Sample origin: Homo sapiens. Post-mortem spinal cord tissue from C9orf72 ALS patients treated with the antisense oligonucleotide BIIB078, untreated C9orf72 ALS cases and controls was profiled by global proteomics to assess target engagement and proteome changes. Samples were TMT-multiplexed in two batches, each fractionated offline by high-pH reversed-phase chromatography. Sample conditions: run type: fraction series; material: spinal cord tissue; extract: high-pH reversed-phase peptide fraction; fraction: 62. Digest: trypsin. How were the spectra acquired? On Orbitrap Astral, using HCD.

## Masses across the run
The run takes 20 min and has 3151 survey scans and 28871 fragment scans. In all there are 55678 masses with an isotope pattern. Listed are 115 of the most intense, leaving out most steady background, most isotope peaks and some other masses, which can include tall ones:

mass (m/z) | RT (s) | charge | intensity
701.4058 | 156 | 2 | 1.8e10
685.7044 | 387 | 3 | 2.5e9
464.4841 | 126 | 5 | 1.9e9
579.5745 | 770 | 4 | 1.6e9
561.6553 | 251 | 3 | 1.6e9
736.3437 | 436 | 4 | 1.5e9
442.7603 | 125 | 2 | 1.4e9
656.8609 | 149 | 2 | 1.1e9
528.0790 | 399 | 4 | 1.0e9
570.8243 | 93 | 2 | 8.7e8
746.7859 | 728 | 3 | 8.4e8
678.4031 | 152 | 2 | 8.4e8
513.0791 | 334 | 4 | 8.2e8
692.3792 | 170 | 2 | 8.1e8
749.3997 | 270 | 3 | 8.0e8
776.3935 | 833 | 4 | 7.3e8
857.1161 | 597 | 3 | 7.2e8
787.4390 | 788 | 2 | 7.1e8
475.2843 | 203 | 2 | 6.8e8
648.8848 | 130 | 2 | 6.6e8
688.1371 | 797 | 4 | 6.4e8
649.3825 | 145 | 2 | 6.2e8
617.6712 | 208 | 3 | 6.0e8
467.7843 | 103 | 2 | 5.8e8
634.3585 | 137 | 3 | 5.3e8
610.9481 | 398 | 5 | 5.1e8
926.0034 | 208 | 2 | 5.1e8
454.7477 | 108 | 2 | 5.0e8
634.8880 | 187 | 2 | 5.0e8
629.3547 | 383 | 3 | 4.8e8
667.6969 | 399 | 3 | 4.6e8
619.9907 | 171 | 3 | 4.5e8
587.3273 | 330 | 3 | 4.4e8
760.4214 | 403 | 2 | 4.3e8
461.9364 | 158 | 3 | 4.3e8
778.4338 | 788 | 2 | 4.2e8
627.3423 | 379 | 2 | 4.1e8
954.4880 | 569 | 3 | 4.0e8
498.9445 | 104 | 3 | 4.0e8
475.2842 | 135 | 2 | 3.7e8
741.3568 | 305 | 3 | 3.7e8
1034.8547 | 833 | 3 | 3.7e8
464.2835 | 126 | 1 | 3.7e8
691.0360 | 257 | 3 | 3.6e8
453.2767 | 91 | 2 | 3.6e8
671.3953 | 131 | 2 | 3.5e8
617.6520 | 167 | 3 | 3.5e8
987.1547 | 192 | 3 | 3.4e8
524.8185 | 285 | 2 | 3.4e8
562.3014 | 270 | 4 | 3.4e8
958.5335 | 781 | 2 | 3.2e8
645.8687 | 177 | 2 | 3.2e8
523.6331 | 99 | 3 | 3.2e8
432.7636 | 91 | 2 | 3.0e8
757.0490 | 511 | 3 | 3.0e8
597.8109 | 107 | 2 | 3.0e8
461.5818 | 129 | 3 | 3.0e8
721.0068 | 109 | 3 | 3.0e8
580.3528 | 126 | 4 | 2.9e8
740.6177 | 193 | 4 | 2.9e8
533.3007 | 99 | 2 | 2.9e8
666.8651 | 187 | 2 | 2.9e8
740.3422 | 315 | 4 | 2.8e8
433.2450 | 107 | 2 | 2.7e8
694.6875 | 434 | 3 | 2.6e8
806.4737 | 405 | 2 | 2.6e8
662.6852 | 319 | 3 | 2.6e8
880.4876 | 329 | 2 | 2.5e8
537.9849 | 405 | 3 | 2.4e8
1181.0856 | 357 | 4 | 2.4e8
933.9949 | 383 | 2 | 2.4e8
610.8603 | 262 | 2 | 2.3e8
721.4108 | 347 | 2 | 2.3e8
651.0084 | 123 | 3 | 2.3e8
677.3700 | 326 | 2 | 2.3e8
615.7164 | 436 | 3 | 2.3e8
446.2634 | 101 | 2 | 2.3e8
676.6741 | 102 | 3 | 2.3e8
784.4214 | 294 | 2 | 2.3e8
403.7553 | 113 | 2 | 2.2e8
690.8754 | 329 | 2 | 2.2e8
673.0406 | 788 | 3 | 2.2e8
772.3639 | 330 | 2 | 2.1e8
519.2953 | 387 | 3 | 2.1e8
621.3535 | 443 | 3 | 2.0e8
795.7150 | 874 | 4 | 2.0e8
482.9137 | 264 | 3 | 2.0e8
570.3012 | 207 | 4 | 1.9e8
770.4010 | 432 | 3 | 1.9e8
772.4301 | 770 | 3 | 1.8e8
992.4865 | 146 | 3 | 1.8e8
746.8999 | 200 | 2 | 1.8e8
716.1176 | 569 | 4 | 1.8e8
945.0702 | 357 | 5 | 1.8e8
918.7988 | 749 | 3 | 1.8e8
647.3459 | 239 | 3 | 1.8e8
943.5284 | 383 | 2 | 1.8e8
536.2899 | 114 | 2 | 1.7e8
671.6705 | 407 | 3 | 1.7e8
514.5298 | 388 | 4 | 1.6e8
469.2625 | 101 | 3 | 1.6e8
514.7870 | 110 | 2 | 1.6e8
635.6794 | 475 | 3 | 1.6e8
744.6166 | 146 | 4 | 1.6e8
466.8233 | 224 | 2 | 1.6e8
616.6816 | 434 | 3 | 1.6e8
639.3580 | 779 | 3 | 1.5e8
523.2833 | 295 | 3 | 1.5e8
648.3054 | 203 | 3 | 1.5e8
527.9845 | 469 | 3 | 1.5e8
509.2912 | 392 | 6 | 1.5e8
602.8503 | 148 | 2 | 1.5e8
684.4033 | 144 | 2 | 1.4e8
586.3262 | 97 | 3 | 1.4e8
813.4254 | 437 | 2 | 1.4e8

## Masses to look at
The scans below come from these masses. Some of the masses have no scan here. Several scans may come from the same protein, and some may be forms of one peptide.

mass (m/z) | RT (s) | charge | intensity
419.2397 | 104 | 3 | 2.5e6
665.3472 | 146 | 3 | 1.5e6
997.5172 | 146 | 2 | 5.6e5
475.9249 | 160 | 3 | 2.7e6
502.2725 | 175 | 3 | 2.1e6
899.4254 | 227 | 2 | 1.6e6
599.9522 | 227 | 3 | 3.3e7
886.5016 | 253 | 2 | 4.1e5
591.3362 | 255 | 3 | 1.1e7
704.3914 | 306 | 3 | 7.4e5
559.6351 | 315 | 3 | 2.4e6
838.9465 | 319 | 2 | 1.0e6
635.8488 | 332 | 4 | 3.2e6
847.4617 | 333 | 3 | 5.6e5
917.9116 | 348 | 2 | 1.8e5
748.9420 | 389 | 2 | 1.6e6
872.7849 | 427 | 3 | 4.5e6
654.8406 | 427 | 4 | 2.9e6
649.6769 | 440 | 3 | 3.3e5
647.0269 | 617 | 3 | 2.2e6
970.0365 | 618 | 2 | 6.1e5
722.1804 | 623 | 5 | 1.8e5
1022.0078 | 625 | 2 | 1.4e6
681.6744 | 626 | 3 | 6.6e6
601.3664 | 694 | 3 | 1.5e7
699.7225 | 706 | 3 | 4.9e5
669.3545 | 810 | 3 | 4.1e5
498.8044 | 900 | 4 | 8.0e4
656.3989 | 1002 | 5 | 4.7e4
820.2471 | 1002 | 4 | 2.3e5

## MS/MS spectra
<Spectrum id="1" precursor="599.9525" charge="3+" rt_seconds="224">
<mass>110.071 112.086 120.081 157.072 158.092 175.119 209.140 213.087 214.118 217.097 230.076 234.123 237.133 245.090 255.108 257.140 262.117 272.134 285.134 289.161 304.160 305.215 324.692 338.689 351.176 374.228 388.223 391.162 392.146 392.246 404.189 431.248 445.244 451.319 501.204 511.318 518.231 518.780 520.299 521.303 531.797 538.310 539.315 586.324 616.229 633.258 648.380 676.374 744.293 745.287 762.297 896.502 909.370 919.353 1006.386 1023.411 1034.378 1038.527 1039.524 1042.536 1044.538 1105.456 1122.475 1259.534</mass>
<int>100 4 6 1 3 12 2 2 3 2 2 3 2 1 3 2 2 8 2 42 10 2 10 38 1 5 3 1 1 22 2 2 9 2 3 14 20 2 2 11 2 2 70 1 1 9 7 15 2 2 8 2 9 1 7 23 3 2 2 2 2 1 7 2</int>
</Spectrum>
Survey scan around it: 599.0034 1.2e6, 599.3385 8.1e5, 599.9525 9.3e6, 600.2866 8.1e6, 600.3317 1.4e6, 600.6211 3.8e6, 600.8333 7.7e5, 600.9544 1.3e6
Match: [TMTpro]-SFHVNFEDNDNR, 0.99
Source protein: Carbonic anhydrase 1 (CA1, P00915)
Annotation: 110.07 (immonium H), 112.09 (immonium R-NH3), 120.08 (immonium F), 158.09 (y1-NH3), 175.12 (y1), 209.14 (int. HV-CO), 214.12 (int. VN), 230.08 (int. DN), 234.12 (int. NF-CO), 237.13 (int. HV), 257.14 (int. FH-CO), 262.12 (int. NF), 272.13 (y2-NH3), 285.13 (int. FH), 289.16 (y2), 305.22 (intact tag), 338.69 (b3++), 351.18 (int. HVN), 388.22 (b4++), 391.16 (int. NFE), 392.15 (int. FED), 392.25 (b1), 404.19 (y3), 445.24 (b5++), 501.20 (y4-NH3), 511.32 (a2), 518.23 (y4), 518.78 (b6++), 521.30 (b2-H2O), 539.32 (b2), 616.23 (y5-NH3), 633.26 (y5), 648.38 (a3), 676.37 (b3), 744.29 (y6-H2O), 762.30 (y6), 909.37 (y7), 1006.39 (y8-NH3), 1023.41 (y8), 1105.46 (y9-NH3), 1122.48 (y9), 1259.53 (y10)

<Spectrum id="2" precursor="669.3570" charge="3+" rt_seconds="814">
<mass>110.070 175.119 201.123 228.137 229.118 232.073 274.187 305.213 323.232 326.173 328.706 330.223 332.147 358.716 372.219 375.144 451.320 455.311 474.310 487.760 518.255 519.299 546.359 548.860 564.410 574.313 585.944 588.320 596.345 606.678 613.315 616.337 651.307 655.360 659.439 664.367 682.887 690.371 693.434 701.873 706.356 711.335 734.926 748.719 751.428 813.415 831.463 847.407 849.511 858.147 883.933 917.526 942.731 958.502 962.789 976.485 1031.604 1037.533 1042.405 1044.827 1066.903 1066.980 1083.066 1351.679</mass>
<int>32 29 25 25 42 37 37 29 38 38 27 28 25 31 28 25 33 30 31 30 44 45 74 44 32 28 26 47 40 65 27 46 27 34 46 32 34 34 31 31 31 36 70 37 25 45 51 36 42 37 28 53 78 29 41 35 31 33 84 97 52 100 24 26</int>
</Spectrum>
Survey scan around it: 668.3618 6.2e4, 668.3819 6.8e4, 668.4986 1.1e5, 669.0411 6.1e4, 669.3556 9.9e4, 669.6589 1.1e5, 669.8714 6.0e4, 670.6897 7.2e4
Match: [TMTpro]-IQLEEIEC[Carbamidomethyl]AVLNDR, 0.90
Source protein: Aftiphilin (AFTPH, Q6ULP2)
Annotation: 175.12 (y1), 305.21 (intact tag), 546.36 (b2), 616.34 (y5), 659.44 (b3), 847.41 (y7), 917.53 (b5)

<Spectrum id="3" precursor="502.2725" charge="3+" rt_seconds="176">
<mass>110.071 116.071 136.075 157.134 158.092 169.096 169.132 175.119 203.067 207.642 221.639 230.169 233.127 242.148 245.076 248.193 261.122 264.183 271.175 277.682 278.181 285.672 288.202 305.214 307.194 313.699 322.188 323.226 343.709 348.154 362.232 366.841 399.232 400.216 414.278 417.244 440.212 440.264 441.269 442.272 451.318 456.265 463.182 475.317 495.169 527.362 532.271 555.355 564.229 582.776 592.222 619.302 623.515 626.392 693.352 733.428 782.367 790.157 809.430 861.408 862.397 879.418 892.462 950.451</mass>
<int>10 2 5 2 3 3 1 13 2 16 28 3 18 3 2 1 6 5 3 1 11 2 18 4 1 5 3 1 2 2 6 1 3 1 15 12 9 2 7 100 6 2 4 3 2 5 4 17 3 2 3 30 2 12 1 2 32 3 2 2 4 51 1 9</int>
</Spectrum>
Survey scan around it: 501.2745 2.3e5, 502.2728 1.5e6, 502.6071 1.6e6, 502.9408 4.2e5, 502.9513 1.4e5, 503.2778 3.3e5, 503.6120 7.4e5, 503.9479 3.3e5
Match: [TMTpro]-HLAPYSDELR, 0.99
Source protein: Apolipoprotein A-I (APOA1, P02647)
Annotation: 110.07 (immonium H), 136.08 (immonium Y), 158.09 (y1-NH3), 169.10 (int. AP), 175.12 (y1), 203.07 (int. SD), 221.64 (b1++), 233.13 (int. PY-CO), 245.08 (int. DE), 261.12 (int. PY), 271.18 (y2-NH3), 278.18 (b2++), 288.20 (y2), 305.21 (intact tag), 313.70 (b3++), 348.15 (int. PYS), 399.23 (y3-H2O), 400.22 (y3-NH3), 414.28 (a1), 417.24 (y3), 440.21 (y7++), 442.27 (b1), 463.18 (int. PYSD), 495.17 (int. YSDE), 527.36 (a2), 532.27 (y4), 555.36 (b2), 592.22 (int. PYSDE), 619.30 (y5), 626.39 (b3), 782.37 (y6), 861.41 (y7-H2O), 862.40 (y7-NH3), 879.42 (y7), 950.45 (y8)

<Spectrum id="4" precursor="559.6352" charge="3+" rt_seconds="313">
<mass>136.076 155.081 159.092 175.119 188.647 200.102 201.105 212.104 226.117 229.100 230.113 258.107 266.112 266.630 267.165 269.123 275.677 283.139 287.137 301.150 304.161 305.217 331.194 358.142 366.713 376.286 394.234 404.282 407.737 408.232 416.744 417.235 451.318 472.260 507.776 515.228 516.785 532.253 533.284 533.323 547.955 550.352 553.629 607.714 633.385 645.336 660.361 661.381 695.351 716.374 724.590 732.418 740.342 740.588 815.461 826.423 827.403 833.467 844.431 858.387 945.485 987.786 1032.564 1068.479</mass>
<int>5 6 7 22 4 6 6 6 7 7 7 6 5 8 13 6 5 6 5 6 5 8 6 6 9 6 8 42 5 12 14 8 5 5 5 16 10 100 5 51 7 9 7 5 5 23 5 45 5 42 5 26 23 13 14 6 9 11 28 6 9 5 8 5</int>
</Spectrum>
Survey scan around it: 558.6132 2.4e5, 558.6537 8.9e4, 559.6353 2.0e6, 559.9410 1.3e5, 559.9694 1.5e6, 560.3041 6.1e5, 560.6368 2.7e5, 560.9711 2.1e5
Match: [TMTpro]-VEQATQAIPMER, 0.99
Source protein: Amyloid beta precursor like protein 1 (APLP1, P51693)
Annotation: 175.12 (y1), 200.10 (int. QA), 201.11 (int. PM-CO), 212.10 (int. TQ-H2O), 229.10 (int. PM), 230.11 (int. TQ), 258.11 (int. EQ), 266.63 (y4++), 283.14 (int. QAT-H2O), 287.14 (y2-NH3), 301.15 (int. QAT), 304.16 (y2), 358.14 (int. PME), 376.29 (a1), 404.28 (b1), 515.23 (y4-NH3), 532.25 (y4), 533.32 (b2), 553.63 (p-H2O+++), 633.39 (a3), 645.34 (y5), 661.38 (b3), 716.37 (y6), 732.42 (b4), 815.46 (b5-H2O), 826.42 (y7-H2O), 827.40 (y7-NH3), 833.47 (b5), 844.43 (y7), 945.49 (y8), 1032.56 (b7)

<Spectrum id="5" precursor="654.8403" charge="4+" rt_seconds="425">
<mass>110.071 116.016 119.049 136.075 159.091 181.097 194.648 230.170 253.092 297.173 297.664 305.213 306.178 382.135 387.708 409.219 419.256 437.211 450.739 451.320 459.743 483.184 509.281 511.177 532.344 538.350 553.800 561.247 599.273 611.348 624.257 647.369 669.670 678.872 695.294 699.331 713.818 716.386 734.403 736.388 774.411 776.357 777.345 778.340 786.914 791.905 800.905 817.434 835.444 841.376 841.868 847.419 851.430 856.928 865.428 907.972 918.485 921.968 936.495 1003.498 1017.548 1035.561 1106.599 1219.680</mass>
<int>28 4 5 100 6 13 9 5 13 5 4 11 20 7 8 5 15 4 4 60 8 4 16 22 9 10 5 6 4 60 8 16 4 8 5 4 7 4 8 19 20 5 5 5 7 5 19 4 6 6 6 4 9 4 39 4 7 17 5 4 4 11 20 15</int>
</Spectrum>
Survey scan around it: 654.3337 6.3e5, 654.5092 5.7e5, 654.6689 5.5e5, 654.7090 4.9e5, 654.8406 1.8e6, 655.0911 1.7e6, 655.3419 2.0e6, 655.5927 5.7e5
Match: [TMTpro]-NLDSTTVAIHDEEIYC[Carbamidomethyl]K[TMTpro], 0.99
Source protein: Cysteine and glycine-rich protein 2 (CSRP2, Q16527)
Annotation: 110.07 (immonium H), 136.08 (immonium Y), 253.09 (int. HD), 297.66 (y2-NH3++), 305.21 (intact tag), 306.18 (y2++), 382.14 (int. HDE), 387.71 (y3++), 419.26 (b1), 437.21 (int. AIHD), 451.32 (y1), 511.18 (int. HDEE), 532.34 (b2), 611.35 (y2), 647.37 (b3), 678.87 (b10++), 699.33 (y8++), 716.39 (b4-H2O), 734.40 (b4), 736.39 (b11++), 774.41 (y3), 791.91 (b12-H2O++), 800.91 (b12++), 817.43 (b5-H2O), 835.44 (b5), 865.43 (b13++), 918.49 (b6-H2O), 921.97 (b14++), 936.50 (b6), 1003.50 (b15++), 1017.55 (b7-H2O), 1035.56 (b7), 1106.60 (b8), 1219.68 (b9)

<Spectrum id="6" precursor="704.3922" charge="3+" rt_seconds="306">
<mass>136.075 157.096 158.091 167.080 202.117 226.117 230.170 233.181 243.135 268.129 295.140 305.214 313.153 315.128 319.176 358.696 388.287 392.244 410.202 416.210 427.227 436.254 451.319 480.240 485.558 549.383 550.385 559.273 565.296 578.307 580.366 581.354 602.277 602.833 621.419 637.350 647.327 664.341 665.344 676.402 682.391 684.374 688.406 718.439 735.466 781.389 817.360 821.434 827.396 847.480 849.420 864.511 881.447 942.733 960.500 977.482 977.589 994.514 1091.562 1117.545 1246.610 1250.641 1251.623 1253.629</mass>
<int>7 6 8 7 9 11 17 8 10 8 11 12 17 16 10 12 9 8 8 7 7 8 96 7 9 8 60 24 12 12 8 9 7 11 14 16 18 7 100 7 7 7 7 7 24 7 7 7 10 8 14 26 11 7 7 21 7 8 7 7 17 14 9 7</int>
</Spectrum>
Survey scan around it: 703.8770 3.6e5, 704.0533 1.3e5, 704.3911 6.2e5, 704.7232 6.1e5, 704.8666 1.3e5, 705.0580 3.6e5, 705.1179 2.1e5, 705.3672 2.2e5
Match: [TMTpro]-SEGSPSQR[Deamidated]LENAVK[TMTpro], 0.85 or another sequence or form, 0.15
Source protein: Mitogen-activated protein kinase kinase kinase kinase 4 (MAP4K4, O95819)
Annotation: 305.21 (intact tag), 315.13 (int. ENA), 392.24 (b1), 451.32 (y1), 550.39 (y2), 559.27 (b8-NH3++), 578.31 (b3), 621.42 (y3), 647.33 (b4-H2O), 665.34 (b4), 718.44 (y4-NH3), 735.47 (y4), 781.39 (b12++), 821.43 (a6), 847.48 (y5-NH3), 849.42 (b6), 864.51 (y5), 977.48 (b7), 977.59 (y6), 1117.55 (b8-NH3)

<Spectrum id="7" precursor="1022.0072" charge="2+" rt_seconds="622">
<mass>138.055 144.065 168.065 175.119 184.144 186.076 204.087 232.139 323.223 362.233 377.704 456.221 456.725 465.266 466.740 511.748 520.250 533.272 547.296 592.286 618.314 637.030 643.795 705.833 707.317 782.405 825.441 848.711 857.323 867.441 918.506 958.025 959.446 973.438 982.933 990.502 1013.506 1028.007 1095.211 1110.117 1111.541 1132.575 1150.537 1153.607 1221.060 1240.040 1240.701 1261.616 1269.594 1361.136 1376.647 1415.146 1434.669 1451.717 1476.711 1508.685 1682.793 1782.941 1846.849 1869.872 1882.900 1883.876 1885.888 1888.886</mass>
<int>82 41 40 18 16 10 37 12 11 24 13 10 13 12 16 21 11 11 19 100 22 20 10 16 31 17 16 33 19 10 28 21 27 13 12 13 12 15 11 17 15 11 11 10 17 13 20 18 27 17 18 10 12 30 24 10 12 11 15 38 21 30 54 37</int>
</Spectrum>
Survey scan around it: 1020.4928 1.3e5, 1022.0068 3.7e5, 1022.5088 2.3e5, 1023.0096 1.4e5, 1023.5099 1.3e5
Match: [TMTpro]-GFGTDEQAIIDC[Carbamidomethyl]LGSR, 0.90
Source protein: Annexin A11 (ANXA11, P50995)
Annotation: 175.12 (y1), 362.23 (b1), 592.29 (y5), 707.32 (y6), 782.41 (b5), 1013.51 (p-NH3++), 1132.58 (y10), 1261.62 (y11), 1376.65 (y12), 1451.72 (b11)

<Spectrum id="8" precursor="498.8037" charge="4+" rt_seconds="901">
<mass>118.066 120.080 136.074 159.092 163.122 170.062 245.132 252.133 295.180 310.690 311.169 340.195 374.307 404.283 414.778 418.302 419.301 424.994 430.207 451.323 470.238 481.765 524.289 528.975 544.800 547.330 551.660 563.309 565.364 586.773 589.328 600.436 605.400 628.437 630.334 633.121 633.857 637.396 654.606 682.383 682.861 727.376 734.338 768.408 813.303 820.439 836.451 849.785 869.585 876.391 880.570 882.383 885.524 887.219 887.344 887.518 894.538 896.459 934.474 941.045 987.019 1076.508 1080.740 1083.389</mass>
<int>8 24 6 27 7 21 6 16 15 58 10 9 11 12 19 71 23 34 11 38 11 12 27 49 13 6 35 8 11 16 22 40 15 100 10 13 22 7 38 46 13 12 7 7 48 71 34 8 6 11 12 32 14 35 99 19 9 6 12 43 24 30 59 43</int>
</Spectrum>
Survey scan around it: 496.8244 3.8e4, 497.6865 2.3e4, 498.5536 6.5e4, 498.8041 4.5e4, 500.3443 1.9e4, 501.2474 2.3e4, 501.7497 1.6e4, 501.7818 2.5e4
Match: [TMTpro]-LPLPPGAFSGLWK[TMTpro] as its M+1 isotope, 0.99
Source protein: Acyl-CoA synthetase short-chain family member 3, mitochondrial (ACSS3, Q9H6R3)
Annotation: 120.08 (immonium F), 159.09 (immonium W), 252.13 (int. PPG), 310.69 (y2-NH3++), 418.30 (b1), 451.32 (y1), 470.24 (int. PPGAF), 600.44 (a3), 628.44 (b3), 633.86 (y9++), 637.40 (y2), 682.38 (y10++), 894.54 (y5)

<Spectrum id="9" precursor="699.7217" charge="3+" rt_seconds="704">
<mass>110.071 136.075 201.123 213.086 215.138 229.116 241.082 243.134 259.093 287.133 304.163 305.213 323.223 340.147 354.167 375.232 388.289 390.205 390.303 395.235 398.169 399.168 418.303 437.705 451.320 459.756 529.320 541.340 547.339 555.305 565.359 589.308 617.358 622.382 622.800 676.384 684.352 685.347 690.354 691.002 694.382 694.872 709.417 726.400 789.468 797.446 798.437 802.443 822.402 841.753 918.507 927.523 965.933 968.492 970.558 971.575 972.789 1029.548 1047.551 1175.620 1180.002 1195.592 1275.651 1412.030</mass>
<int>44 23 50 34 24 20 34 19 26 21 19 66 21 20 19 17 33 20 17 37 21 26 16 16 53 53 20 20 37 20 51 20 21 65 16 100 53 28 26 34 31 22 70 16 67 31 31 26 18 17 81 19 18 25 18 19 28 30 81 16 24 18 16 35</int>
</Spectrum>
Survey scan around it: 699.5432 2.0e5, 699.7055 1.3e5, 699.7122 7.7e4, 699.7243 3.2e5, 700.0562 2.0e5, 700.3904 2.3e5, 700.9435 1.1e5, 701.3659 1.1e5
Match: [TMTpro]-LEELEEIDLSGNK[TMTpro], 0.99
Source protein: PH domain leucine-rich repeat-containing protein phosphatase 1 (PHLPP1, O60346)
Annotation: 305.21 (intact tag), 390.30 (a1), 418.30 (b1), 451.32 (y1), 547.34 (b2), 565.36 (y2), 622.38 (y3), 676.38 (b3), 709.42 (y4), 789.47 (b4), 918.51 (b5), 1029.55 (b6-H2O), 1047.55 (b6), 1275.65 (b8)

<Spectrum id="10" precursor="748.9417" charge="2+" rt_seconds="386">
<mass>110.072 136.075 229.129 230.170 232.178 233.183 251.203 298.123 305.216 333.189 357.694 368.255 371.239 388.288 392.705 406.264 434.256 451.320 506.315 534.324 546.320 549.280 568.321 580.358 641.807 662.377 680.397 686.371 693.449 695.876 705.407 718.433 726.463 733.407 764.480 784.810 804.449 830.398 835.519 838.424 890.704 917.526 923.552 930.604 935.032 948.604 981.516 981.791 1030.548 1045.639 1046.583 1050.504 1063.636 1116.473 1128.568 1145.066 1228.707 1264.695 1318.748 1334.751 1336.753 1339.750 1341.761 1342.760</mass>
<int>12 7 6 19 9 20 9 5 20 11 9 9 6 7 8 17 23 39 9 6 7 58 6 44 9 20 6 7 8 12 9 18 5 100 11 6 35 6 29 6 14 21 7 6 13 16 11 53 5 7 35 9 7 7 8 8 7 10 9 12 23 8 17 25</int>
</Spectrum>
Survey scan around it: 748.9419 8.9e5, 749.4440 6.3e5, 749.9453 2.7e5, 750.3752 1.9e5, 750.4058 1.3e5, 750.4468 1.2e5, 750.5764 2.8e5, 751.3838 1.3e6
Match: [TMTpro]-EDLAALEK[TMTpro], 0.99
Source protein: Tubulin alpha-3C chain (TUBA3C, P0DPH7) (or a close relative)
Annotation: 305.22 (intact tag), 406.26 (a1), 434.26 (b1), 451.32 (y1), 549.28 (b2), 580.36 (y2), 662.38 (b3), 693.45 (y3), 705.41 (a4), 733.41 (b4), 764.48 (y4), 804.45 (b5), 835.52 (y5), 917.53 (b6), 930.60 (y6-H2O), 948.60 (y6), 1045.64 (y7-H2O), 1046.58 (b7), 1063.64 (y7)

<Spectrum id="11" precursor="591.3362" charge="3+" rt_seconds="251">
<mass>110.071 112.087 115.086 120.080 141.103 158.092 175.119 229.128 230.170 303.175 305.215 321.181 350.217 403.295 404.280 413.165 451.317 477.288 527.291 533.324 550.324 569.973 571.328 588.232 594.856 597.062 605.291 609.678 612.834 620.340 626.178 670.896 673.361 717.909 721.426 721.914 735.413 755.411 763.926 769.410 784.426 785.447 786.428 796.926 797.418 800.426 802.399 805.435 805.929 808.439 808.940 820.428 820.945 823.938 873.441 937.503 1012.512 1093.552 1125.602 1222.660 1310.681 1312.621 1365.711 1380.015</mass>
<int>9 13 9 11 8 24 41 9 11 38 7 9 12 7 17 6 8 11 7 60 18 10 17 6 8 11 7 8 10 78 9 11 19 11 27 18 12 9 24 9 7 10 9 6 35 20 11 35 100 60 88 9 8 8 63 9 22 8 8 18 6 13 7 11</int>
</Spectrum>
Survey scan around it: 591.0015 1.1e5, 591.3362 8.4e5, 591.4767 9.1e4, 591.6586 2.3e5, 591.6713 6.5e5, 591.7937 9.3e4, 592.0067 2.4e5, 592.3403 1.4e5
Match: [TMTpro]-VEPLRAELQEGAR, 0.99
Source protein: Apolipoprotein A-I (APOA1, P02647)
Annotation: 112.09 (immonium R-NH3), 158.09 (y1-NH3), 175.12 (y1), 229.13 (y2-NH3), 303.18 (y3), 305.22 (intact tag), 404.28 (b1), 477.29 (b6-NH3++), 533.32 (b2), 550.32 (b7++), 620.34 (y11++), 670.90 (b9++), 673.36 (y6), 735.41 (b10++), 755.41 (b11-NH3++), 763.93 (b11++), 802.40 (y7), 873.44 (y8), 1012.51 (y9-NH3), 1125.60 (y10-NH3), 1222.66 (y11-NH3)

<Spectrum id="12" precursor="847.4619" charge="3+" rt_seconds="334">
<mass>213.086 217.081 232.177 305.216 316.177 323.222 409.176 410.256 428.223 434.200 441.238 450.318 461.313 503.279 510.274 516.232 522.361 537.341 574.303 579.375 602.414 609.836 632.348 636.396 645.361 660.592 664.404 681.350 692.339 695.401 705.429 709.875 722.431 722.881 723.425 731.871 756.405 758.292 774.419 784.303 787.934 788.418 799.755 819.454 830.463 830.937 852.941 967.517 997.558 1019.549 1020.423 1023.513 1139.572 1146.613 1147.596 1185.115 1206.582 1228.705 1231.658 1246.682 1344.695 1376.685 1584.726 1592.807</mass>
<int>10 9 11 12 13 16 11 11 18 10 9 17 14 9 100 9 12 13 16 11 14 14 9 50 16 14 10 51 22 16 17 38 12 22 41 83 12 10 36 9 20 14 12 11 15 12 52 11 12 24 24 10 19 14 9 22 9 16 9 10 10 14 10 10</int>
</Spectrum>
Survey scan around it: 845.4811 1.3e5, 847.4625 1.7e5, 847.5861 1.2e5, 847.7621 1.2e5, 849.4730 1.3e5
Match: [TMTpro]-RIEGSGDQVDTLELSGGAK[TMTpro], 0.99
Source protein: Dynamin-3 (DNM3, Q9UQ16)
Annotation: 217.08 (int. DT), 305.22 (intact tag), 461.31 (b1), 510.27 (b7++), 522.36 (y2), 574.30 (b8++), 579.38 (y3), 636.40 (y4), 681.35 (b10++), 705.43 (y5-H2O), 722.88 (b11-H2O++), 723.43 (y5), 731.87 (b11++), 788.42 (b12++), 830.46 (b5-NH3), 852.94 (b13++), 1019.55 (b7), 1147.60 (b8), 1246.68 (b9)

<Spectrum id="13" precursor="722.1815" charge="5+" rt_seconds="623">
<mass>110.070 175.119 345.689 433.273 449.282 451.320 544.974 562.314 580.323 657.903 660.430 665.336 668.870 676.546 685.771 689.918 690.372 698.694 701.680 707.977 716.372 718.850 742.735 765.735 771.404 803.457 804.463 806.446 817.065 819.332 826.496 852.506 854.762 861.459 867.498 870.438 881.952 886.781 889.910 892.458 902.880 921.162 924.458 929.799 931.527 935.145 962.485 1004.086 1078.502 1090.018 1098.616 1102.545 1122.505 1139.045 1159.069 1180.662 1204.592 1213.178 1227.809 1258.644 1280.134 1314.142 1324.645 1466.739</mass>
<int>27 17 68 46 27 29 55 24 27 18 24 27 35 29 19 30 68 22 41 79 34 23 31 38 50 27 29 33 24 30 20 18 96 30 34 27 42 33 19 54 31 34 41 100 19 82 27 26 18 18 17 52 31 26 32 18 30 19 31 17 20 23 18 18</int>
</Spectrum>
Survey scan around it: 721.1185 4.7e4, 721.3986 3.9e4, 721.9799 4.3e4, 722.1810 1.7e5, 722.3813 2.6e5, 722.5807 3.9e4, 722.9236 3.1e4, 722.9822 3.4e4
Match: [TMTpro]-QEQLQLINNQLREEDDK[TMTpro]WQDDLAR as its M+1 isotope, 0.90
Source protein: LIM and calponin homology domains-containing protein 1 (LIMCH1, Q9UPQ0)
Annotation: 175.12 (y1), 433.27 (b1), 562.31 (b2), 690.37 (b3), 803.46 (b4), 804.46 (b4 iso1), 817.07 (y17+++), 854.76 (y18+++), 892.46 (y19+++), 931.53 (b5), 935.15 (y20+++), 1102.55 (y15-NH3++), 1159.07 (y16-H2O++)

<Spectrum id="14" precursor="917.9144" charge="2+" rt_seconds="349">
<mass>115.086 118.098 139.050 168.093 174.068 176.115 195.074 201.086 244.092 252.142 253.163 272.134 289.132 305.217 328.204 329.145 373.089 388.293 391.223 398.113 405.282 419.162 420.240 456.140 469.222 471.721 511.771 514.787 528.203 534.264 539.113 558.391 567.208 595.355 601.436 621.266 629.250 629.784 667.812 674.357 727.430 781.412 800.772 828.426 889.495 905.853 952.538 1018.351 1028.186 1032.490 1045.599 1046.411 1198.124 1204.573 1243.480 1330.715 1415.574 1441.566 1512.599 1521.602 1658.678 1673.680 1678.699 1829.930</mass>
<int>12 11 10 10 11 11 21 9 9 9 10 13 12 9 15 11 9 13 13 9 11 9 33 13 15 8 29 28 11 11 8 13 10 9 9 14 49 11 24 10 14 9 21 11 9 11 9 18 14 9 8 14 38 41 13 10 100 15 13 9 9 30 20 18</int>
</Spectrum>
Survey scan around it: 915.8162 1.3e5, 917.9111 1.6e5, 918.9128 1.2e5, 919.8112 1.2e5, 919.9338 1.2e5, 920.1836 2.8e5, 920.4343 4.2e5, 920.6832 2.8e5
Match: [TMTpro]-N[Deamidated]GLLNC[Carbamidomethyl]NDC[Carbamidomethyl]YMR, 0.30 or another sequence or form, 0.70
Source protein: LIM and calponin homology domains-containing protein 1 (LIMCH1, Q9UPQ0), if the peptide is right
Annotation: 289.13 (y2-NH3), 420.24 (b1), 469.22 (y3), 629.25 (y4), 1018.35 (y7), 1415.57 (y11)

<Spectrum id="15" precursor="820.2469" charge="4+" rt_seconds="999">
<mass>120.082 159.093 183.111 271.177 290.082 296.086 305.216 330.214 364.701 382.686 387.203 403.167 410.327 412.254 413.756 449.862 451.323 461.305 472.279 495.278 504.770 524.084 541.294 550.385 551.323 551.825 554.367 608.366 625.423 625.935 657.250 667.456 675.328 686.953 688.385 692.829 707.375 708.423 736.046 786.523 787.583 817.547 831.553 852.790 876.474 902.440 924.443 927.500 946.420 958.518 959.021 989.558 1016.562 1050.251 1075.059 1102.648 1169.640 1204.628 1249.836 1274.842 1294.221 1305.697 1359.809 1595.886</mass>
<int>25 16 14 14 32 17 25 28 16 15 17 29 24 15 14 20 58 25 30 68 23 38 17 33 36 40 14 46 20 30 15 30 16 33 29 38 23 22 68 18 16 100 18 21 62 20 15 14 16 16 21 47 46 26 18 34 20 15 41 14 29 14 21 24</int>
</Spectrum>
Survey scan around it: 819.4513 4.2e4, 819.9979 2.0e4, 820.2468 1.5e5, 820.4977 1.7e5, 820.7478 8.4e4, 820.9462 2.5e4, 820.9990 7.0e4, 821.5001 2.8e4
Match: [TMTpro]-TGLENGILLC[Carbamidomethyl]ELLNAIK[TMTpro]PGLVK[TMTpro], 0.90
Source protein: LIM and calponin homology domains-containing protein 1 (LIMCH1, Q9UPQ0)
Annotation: 305.22 (intact tag), 387.20 (int. LLC[Carbamidomethyl]), 403.17 (int. LC[Carbamidomethyl]E), 412.25 (int. LLNA), 451.32 (y1), 550.39 (y2), 554.37 (y10+++), 625.42 (y6++), 817.55 (y5), 876.47 (b6), 989.56 (b7), 1102.65 (b8), 1249.84 (y6)

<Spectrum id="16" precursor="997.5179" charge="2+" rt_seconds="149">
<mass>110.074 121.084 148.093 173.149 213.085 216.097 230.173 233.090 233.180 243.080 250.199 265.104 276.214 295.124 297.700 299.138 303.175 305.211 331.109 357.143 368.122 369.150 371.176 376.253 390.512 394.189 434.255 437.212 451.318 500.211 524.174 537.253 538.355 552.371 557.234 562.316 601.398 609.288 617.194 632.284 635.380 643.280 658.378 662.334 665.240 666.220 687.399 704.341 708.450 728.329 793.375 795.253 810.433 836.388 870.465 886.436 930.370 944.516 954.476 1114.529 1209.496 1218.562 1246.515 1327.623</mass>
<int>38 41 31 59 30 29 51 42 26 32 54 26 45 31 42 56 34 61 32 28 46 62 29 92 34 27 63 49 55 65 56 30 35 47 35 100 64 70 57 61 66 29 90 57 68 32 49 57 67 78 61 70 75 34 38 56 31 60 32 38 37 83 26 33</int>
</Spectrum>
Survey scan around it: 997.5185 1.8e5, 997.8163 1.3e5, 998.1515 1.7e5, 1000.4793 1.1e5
Match: [TMTpro]-EQTFSGGTSQDTK[TMTpro], 0.99
Source protein: Thyroid hormone receptor-associated protein 3 (THRAP3, Q9Y2W1)
Annotation: 305.21 (intact tag), 434.26 (b1), 451.32 (y1), 552.37 (y2), 562.32 (b2), 635.38 (a3), 810.43 (b4), 954.48 (b6), 1327.62 (b10)

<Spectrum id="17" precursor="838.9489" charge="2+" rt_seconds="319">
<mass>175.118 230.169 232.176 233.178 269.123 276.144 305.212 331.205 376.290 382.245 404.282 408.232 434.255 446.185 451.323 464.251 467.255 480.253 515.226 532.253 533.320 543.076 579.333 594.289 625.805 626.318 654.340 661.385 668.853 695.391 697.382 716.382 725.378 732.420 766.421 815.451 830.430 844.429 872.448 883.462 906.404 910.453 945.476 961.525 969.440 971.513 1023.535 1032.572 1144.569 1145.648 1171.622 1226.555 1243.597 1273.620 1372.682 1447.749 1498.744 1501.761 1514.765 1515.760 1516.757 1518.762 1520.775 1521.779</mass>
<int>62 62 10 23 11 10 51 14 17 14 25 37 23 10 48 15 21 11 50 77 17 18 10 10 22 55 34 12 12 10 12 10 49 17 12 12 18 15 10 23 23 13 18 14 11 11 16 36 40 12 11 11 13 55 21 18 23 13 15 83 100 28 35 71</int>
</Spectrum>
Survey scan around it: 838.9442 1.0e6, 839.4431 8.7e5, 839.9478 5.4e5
Same neutral mass as scan 4, at another charge and at about the same time. Recurring here: that scan's b3, b4, b7, y1, y4, y6, y7 and y8.
Match: [TMTpro]-VEQATQAIPMER, 0.99
Source protein: Amyloid beta precursor like protein 1 (APLP1, P51693)
Annotation: 175.12 (y1), 305.21 (intact tag), 376.29 (a1), 404.28 (b1), 515.23 (y4-NH3), 532.25 (y4), 533.32 (b2), 661.39 (b3), 716.38 (y6), 732.42 (b4), 815.45 (b5-H2O), 830.43 (p-NH3++), 844.43 (y7), 945.48 (y8), 961.53 (b6), 1032.57 (b7), 1144.57 (y10), 1145.65 (b8), 1273.62 (y11)

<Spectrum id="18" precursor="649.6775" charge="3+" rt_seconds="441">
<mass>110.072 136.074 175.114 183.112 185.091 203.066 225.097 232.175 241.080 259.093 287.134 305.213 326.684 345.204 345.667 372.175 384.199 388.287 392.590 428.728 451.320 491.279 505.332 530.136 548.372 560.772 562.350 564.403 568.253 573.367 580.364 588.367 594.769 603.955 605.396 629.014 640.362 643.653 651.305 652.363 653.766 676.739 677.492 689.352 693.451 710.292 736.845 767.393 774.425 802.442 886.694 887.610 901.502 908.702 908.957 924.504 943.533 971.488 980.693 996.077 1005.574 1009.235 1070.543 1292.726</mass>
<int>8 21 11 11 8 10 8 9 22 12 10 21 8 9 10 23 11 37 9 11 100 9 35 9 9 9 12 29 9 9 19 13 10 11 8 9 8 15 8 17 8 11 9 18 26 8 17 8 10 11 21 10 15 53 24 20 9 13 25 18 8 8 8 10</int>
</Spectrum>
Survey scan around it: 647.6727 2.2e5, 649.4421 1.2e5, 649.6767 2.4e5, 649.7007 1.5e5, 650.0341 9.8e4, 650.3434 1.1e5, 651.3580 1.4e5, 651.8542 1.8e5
Match: [TMTpro]-SLM[Oxidation]DSDDDALLK[TMTpro], 0.99
Source protein: Short-chain dehydrogenase/reductase 3 (DHRS3, O75911)
Annotation: 305.21 (intact tag), 451.32 (y1), 505.33 (b2), 564.40 (y2), 588.37 (b3-CH4SO), 652.36 (b3), 677.49 (y3), 767.39 (b4)

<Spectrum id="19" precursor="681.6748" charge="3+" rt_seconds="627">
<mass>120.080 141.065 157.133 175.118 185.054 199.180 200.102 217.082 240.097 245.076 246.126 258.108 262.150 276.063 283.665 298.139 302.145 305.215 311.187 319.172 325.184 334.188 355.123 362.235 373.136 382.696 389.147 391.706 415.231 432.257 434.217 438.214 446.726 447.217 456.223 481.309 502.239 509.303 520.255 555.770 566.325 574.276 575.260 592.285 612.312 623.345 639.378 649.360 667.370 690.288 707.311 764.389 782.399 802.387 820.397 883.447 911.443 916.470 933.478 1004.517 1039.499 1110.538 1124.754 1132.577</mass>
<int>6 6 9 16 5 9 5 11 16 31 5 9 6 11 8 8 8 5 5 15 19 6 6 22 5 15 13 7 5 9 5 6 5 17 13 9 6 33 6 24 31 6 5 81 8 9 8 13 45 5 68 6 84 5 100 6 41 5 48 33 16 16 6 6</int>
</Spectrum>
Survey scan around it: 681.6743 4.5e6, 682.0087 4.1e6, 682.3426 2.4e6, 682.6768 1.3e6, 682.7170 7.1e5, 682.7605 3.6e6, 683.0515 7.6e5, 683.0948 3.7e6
Same neutral mass as scan 7, at another charge and at about the same time. The peaks in common include scan 7's b1, b5, y1, y5, y6 and y10.
Match: [TMTpro]-GFGTDEQAIIDC[Carbamidomethyl]LGSR, 0.99
Source protein: Annexin A11 (ANXA11, P50995)
Annotation: 120.08 (immonium F), 175.12 (y1), 200.10 (int. QA), 217.08 (int. TD), 240.10 (int. EQ-H2O), 245.08 (int. DE), 258.11 (int. EQ), 262.15 (y2), 276.06 (int. DC[Carbamidomethyl]), 302.15 (y3-NH3), 305.22 (intact tag), 319.17 (y3), 355.12 (int. DEQ-H2O), 362.24 (b1), 373.14 (int. DEQ), 389.15 (int. IDC[Carbamidomethyl]), 415.23 (y4-NH3), 432.26 (y4), 481.31 (a2), 509.30 (b2), 566.33 (b3), 574.28 (y5-H2O), 575.26 (y5-NH3), 592.29 (y5), 639.38 (a4), 649.36 (b4-H2O), 667.37 (b4), 690.29 (y6-NH3), 707.31 (y6), 764.39 (b5-H2O), 782.40 (b5), 802.39 (y7-H2O), 820.40 (y7), 883.45 (a6), 911.44 (b6), 933.48 (y8), 1004.52 (y9), 1039.50 (b7), 1110.54 (b8), 1132.58 (y10)

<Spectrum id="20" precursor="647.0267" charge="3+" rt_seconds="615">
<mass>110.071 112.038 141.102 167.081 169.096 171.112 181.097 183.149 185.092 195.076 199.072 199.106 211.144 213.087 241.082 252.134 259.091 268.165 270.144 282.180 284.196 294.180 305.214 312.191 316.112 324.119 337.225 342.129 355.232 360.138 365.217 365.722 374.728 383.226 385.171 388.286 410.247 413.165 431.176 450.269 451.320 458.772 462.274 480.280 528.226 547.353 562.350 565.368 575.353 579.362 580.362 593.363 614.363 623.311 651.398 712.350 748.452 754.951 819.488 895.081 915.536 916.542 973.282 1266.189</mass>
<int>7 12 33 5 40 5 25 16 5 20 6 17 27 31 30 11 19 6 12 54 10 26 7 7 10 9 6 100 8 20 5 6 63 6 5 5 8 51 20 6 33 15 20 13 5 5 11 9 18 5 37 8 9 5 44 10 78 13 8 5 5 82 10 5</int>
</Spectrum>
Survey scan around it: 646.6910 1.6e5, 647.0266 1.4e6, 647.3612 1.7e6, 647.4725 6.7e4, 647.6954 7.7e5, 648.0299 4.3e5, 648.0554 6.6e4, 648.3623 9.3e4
Match: [Acetyl]-SETAPLAPTIPAPAEK[TMTpro], 0.99
Source protein: Histone H1.3 (H1-3, P16402)
Annotation: 141.10 (int. AP-CO), 169.10 (int. AP), 171.11 (int. PT-CO), 181.10 (int. PT-H2O), 183.15 (int. PL-CO), 199.11 (int. PT), 211.14 (int. PL), 241.08 (b2-H2O), 252.13 (int. TAP-H2O), 259.09 (b2), 270.14 (int. TAP), 282.18 (int. APL), 294.18 (int. PTI-H2O), 305.21 (intact tag), 312.19 (int. PTI), 342.13 (b3-H2O), 360.14 (b3), 365.72 (y4-H2O++), 374.73 (y4++), 383.23 (int. TAPL), 410.25 (y5++), 413.17 (b4-H2O), 431.18 (b4), 451.32 (y1), 458.77 (y6++), 480.28 (int. PLAPT), 528.23 (b5), 562.35 (y2-H2O), 580.36 (y2), 593.36 (int. PLAPTI), 614.36 (y9++), 651.40 (y3), 712.35 (b7), 748.45 (y4), 754.95 (y12++), 819.49 (y5), 916.54 (y6)

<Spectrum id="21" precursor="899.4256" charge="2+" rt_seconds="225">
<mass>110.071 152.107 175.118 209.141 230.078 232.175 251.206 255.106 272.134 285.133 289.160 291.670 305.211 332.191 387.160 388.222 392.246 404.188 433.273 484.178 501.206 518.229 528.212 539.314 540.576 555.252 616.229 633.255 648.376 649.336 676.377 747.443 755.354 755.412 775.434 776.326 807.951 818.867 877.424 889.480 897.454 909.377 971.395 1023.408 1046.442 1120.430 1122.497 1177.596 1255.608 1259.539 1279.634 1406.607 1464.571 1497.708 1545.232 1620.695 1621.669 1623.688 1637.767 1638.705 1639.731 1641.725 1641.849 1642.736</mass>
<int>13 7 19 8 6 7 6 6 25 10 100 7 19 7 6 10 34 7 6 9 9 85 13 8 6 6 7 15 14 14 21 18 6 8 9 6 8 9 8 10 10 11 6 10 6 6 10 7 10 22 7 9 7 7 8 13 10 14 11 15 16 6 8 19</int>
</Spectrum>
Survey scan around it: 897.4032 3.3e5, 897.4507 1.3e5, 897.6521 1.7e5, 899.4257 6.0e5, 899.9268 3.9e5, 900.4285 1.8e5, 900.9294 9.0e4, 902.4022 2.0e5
Same neutral mass as scan 1, in a different charge state and at about the same time. The peaks in common include scan 1's y2, y3, y4, y5, y7, y8, y9 and y10.
Match: [TMTpro]-SFHVNFEDNDNR, 0.99
Source protein: Carbonic anhydrase 1 (CA1, P00915)
Annotation: 110.07 (immonium H), 175.12 (y1), 230.08 (int. DN), 272.13 (y2-NH3), 285.13 (int. FH), 289.16 (y2), 305.21 (intact tag), 387.16 (y3-NH3), 392.25 (b1), 404.19 (y3), 501.21 (y4-NH3), 518.23 (y4), 539.31 (b2), 616.23 (y5-NH3), 633.26 (y5), 648.38 (a3), 676.38 (b3), 747.44 (a4), 755.35 (b10++), 775.43 (b4), 889.48 (b5), 909.38 (y7), 1023.41 (y8), 1122.50 (y9), 1259.54 (y10), 1406.61 (y11)

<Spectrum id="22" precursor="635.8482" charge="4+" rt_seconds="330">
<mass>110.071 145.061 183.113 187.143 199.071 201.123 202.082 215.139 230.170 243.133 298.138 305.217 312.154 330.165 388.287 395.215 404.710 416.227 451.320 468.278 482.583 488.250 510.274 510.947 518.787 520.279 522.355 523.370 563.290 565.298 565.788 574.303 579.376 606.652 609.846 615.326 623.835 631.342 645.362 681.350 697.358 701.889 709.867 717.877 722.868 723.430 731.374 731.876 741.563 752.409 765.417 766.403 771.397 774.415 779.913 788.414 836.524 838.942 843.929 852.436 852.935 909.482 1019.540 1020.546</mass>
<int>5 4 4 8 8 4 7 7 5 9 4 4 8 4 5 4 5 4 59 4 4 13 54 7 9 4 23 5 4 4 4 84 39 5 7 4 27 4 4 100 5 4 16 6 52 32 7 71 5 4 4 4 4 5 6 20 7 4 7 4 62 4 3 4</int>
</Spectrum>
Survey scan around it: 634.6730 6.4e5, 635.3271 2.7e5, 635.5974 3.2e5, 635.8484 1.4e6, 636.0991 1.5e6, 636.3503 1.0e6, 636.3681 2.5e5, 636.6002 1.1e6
The same neutral mass as scan 12, in a different charge state and at about the same time. Recurring here: that scan's b8++, b10++, b11++, b12++, b13++, y2, y3 and y5.
Match: [TMTpro]-RIEGSGDQVDTLELSGGAK[TMTpro], 0.99
Source protein: Dynamin-3 (DNM3, Q9UQ16)
Annotation: 145.06 (int. GS), 183.11 (int. LS-H2O), 187.14 (int. TL-CO), 201.12 (int. LS), 202.08 (int. GSG), 215.14 (int. TL), 243.13 (int. IE), 312.15 (int. DTL-H2O), 330.17 (int. DTL), 451.32 (y1), 510.27 (b7++), 522.36 (y2), 565.30 (b8-H2O++), 565.79 (b8-NH3++), 574.30 (b8++), 579.38 (y3), 615.33 (b9-NH3++), 623.84 (b9++), 631.34 (p-H2O++++), 681.35 (b10++), 722.87 (b11-H2O++), 723.43 (y5), 731.88 (b11++), 788.41 (b12++), 843.93 (b13-H2O++), 852.94 (b13++), 909.48 (b14++), 1019.54 (b7), 1020.55 (b7 iso1)

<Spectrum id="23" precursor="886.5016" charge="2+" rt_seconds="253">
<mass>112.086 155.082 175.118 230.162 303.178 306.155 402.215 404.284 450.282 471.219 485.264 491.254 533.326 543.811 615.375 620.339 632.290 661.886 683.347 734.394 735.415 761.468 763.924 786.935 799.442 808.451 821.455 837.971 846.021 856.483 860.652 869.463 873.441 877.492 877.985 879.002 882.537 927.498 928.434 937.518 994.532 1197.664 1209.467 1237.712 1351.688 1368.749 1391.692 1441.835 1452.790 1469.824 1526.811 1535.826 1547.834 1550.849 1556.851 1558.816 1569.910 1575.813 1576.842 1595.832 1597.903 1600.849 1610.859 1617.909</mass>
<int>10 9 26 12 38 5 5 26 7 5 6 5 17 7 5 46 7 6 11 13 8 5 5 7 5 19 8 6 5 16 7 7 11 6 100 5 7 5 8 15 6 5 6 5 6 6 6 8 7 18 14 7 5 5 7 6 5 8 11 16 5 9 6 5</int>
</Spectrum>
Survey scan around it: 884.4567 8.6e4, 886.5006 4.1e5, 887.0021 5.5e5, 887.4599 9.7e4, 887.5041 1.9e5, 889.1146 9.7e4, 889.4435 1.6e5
Same neutral mass as scan 11, in a different charge state and at about the same time. Recurring here: scan 11's b1, b2, b10++, b11++, y1, y3, y8 and y11++.
Match: [TMTpro]-VEPLRAELQEGAR, 0.95
Source protein: Apolipoprotein A-I (APOA1, P02647)
Annotation: 112.09 (immonium R-NH3), 175.12 (y1), 303.18 (y3), 404.28 (b1), 533.33 (b2), 620.34 (y11++), 661.89 (b9-H2O++), 735.42 (b10++), 763.92 (b11++), 799.44 (b12++), 873.44 (y8), 877.49 (p-H2O++), 877.99 (p-NH3++), 882.54 (b5-NH3), 1351.69 (y12-NH3), 1368.75 (y12), 1441.84 (a10), 1452.79 (b10-NH3), 1469.82 (b10), 1597.90 (b12)

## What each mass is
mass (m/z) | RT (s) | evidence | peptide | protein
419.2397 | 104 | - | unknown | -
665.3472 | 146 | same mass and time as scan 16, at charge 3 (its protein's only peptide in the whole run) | [TMTpro]-EQTFSGGTSQDTK[TMTpro] | THRAP3 (rests on one peptide)
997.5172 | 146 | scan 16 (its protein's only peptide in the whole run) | [TMTpro]-EQTFSGGTSQDTK[TMTpro] | THRAP3 (rests on one peptide)
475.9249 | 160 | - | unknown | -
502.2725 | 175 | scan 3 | [TMTpro]-HLAPYSDELR | APOA1
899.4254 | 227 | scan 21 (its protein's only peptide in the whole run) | [TMTpro]-SFHVNFEDNDNR | CA1 (rests on one peptide)
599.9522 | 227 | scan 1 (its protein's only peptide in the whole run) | [TMTpro]-SFHVNFEDNDNR | CA1 (rests on one peptide)
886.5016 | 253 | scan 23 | [TMTpro]-VEPLRAELQEGAR | APOA1
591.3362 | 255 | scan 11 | [TMTpro]-VEPLRAELQEGAR | APOA1
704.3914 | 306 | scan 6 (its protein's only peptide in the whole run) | [TMTpro]-SEGSPSQR[Deamidated]LENAVK[TMTpro] | MAP4K4 (rests on one peptide)
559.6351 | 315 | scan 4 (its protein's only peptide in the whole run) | [TMTpro]-VEQATQAIPMER | APLP1 (rests on one peptide)
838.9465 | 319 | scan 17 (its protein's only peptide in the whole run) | [TMTpro]-VEQATQAIPMER | APLP1 (rests on one peptide)
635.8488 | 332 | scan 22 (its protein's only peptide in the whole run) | [TMTpro]-RIEGSGDQVDTLELSGGAK[TMTpro] | DNM3 (rests on one peptide)
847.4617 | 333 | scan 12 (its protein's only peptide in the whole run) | [TMTpro]-RIEGSGDQVDTLELSGGAK[TMTpro] | DNM3 (rests on one peptide)
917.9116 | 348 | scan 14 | [TMTpro]-N[Deamidated]GLLNC[Carbamidomethyl]NDC[Carbamidomethyl]YMR (only a guess) | LIMCH1, if the peptide is right
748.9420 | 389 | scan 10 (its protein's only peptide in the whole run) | [TMTpro]-EDLAALEK[TMTpro] | TUBA3C (or a close relative) (rests on one peptide)
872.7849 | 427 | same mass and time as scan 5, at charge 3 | [TMTpro]-NLDSTTVAIHDEEIYC[Carbamidomethyl]K[TMTpro] | CSRP2
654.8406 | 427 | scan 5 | [TMTpro]-NLDSTTVAIHDEEIYC[Carbamidomethyl]K[TMTpro] | CSRP2
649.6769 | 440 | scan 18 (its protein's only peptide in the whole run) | [TMTpro]-SLM[Oxidation]DSDDDALLK[TMTpro] | DHRS3 (rests on one peptide)
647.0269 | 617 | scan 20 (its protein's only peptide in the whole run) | [Acetyl]-SETAPLAPTIPAPAEK[TMTpro] | H1-3 (rests on one peptide)
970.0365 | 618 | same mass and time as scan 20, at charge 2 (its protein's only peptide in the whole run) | [Acetyl]-SETAPLAPTIPAPAEK[TMTpro] | H1-3 (rests on one peptide)
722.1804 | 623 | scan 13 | [TMTpro]-QEQLQLINNQLREEDDK[TMTpro]WQDDLAR as its M+1 isotope | LIMCH1
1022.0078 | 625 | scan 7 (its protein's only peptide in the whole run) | [TMTpro]-GFGTDEQAIIDC[Carbamidomethyl]LGSR | ANXA11 (rests on one peptide)
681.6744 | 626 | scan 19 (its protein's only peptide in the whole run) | [TMTpro]-GFGTDEQAIIDC[Carbamidomethyl]LGSR | ANXA11 (rests on one peptide)
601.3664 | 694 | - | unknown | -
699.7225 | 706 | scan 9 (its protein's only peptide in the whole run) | [TMTpro]-LEELEEIDLSGNK[TMTpro] | PHLPP1 (rests on one peptide)
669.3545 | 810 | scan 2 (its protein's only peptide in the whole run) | [TMTpro]-IQLEEIEC[Carbamidomethyl]AVLNDR | AFTPH (rests on one peptide)
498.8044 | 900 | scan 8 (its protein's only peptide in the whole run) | [TMTpro]-LPLPPGAFSGLWK[TMTpro] as its M+1 isotope | ACSS3 (rests on one peptide)
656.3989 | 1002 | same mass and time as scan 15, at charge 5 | [TMTpro]-TGLENGILLC[Carbamidomethyl]ELLNAIK[TMTpro]PGLVK[TMTpro] | LIMCH1
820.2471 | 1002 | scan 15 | [TMTpro]-TGLENGILLC[Carbamidomethyl]ELLNAIK[TMTpro]PGLVK[TMTpro] | LIMCH1

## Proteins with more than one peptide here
- Scans 3, 11 and 23: 2 peptides of Apolipoprotein A-I (APOA1, P02647). These scans cover residues 143-155 and 186-195 of its 267 residues.
- Scans 13 and 15: 2 peptides of LIM and calponin homology domains-containing protein 1 (LIMCH1, Q9UPQ0). These scans cover residues 46-67 and 347-370 of its 1083 residues. Scan 14 may belong here too.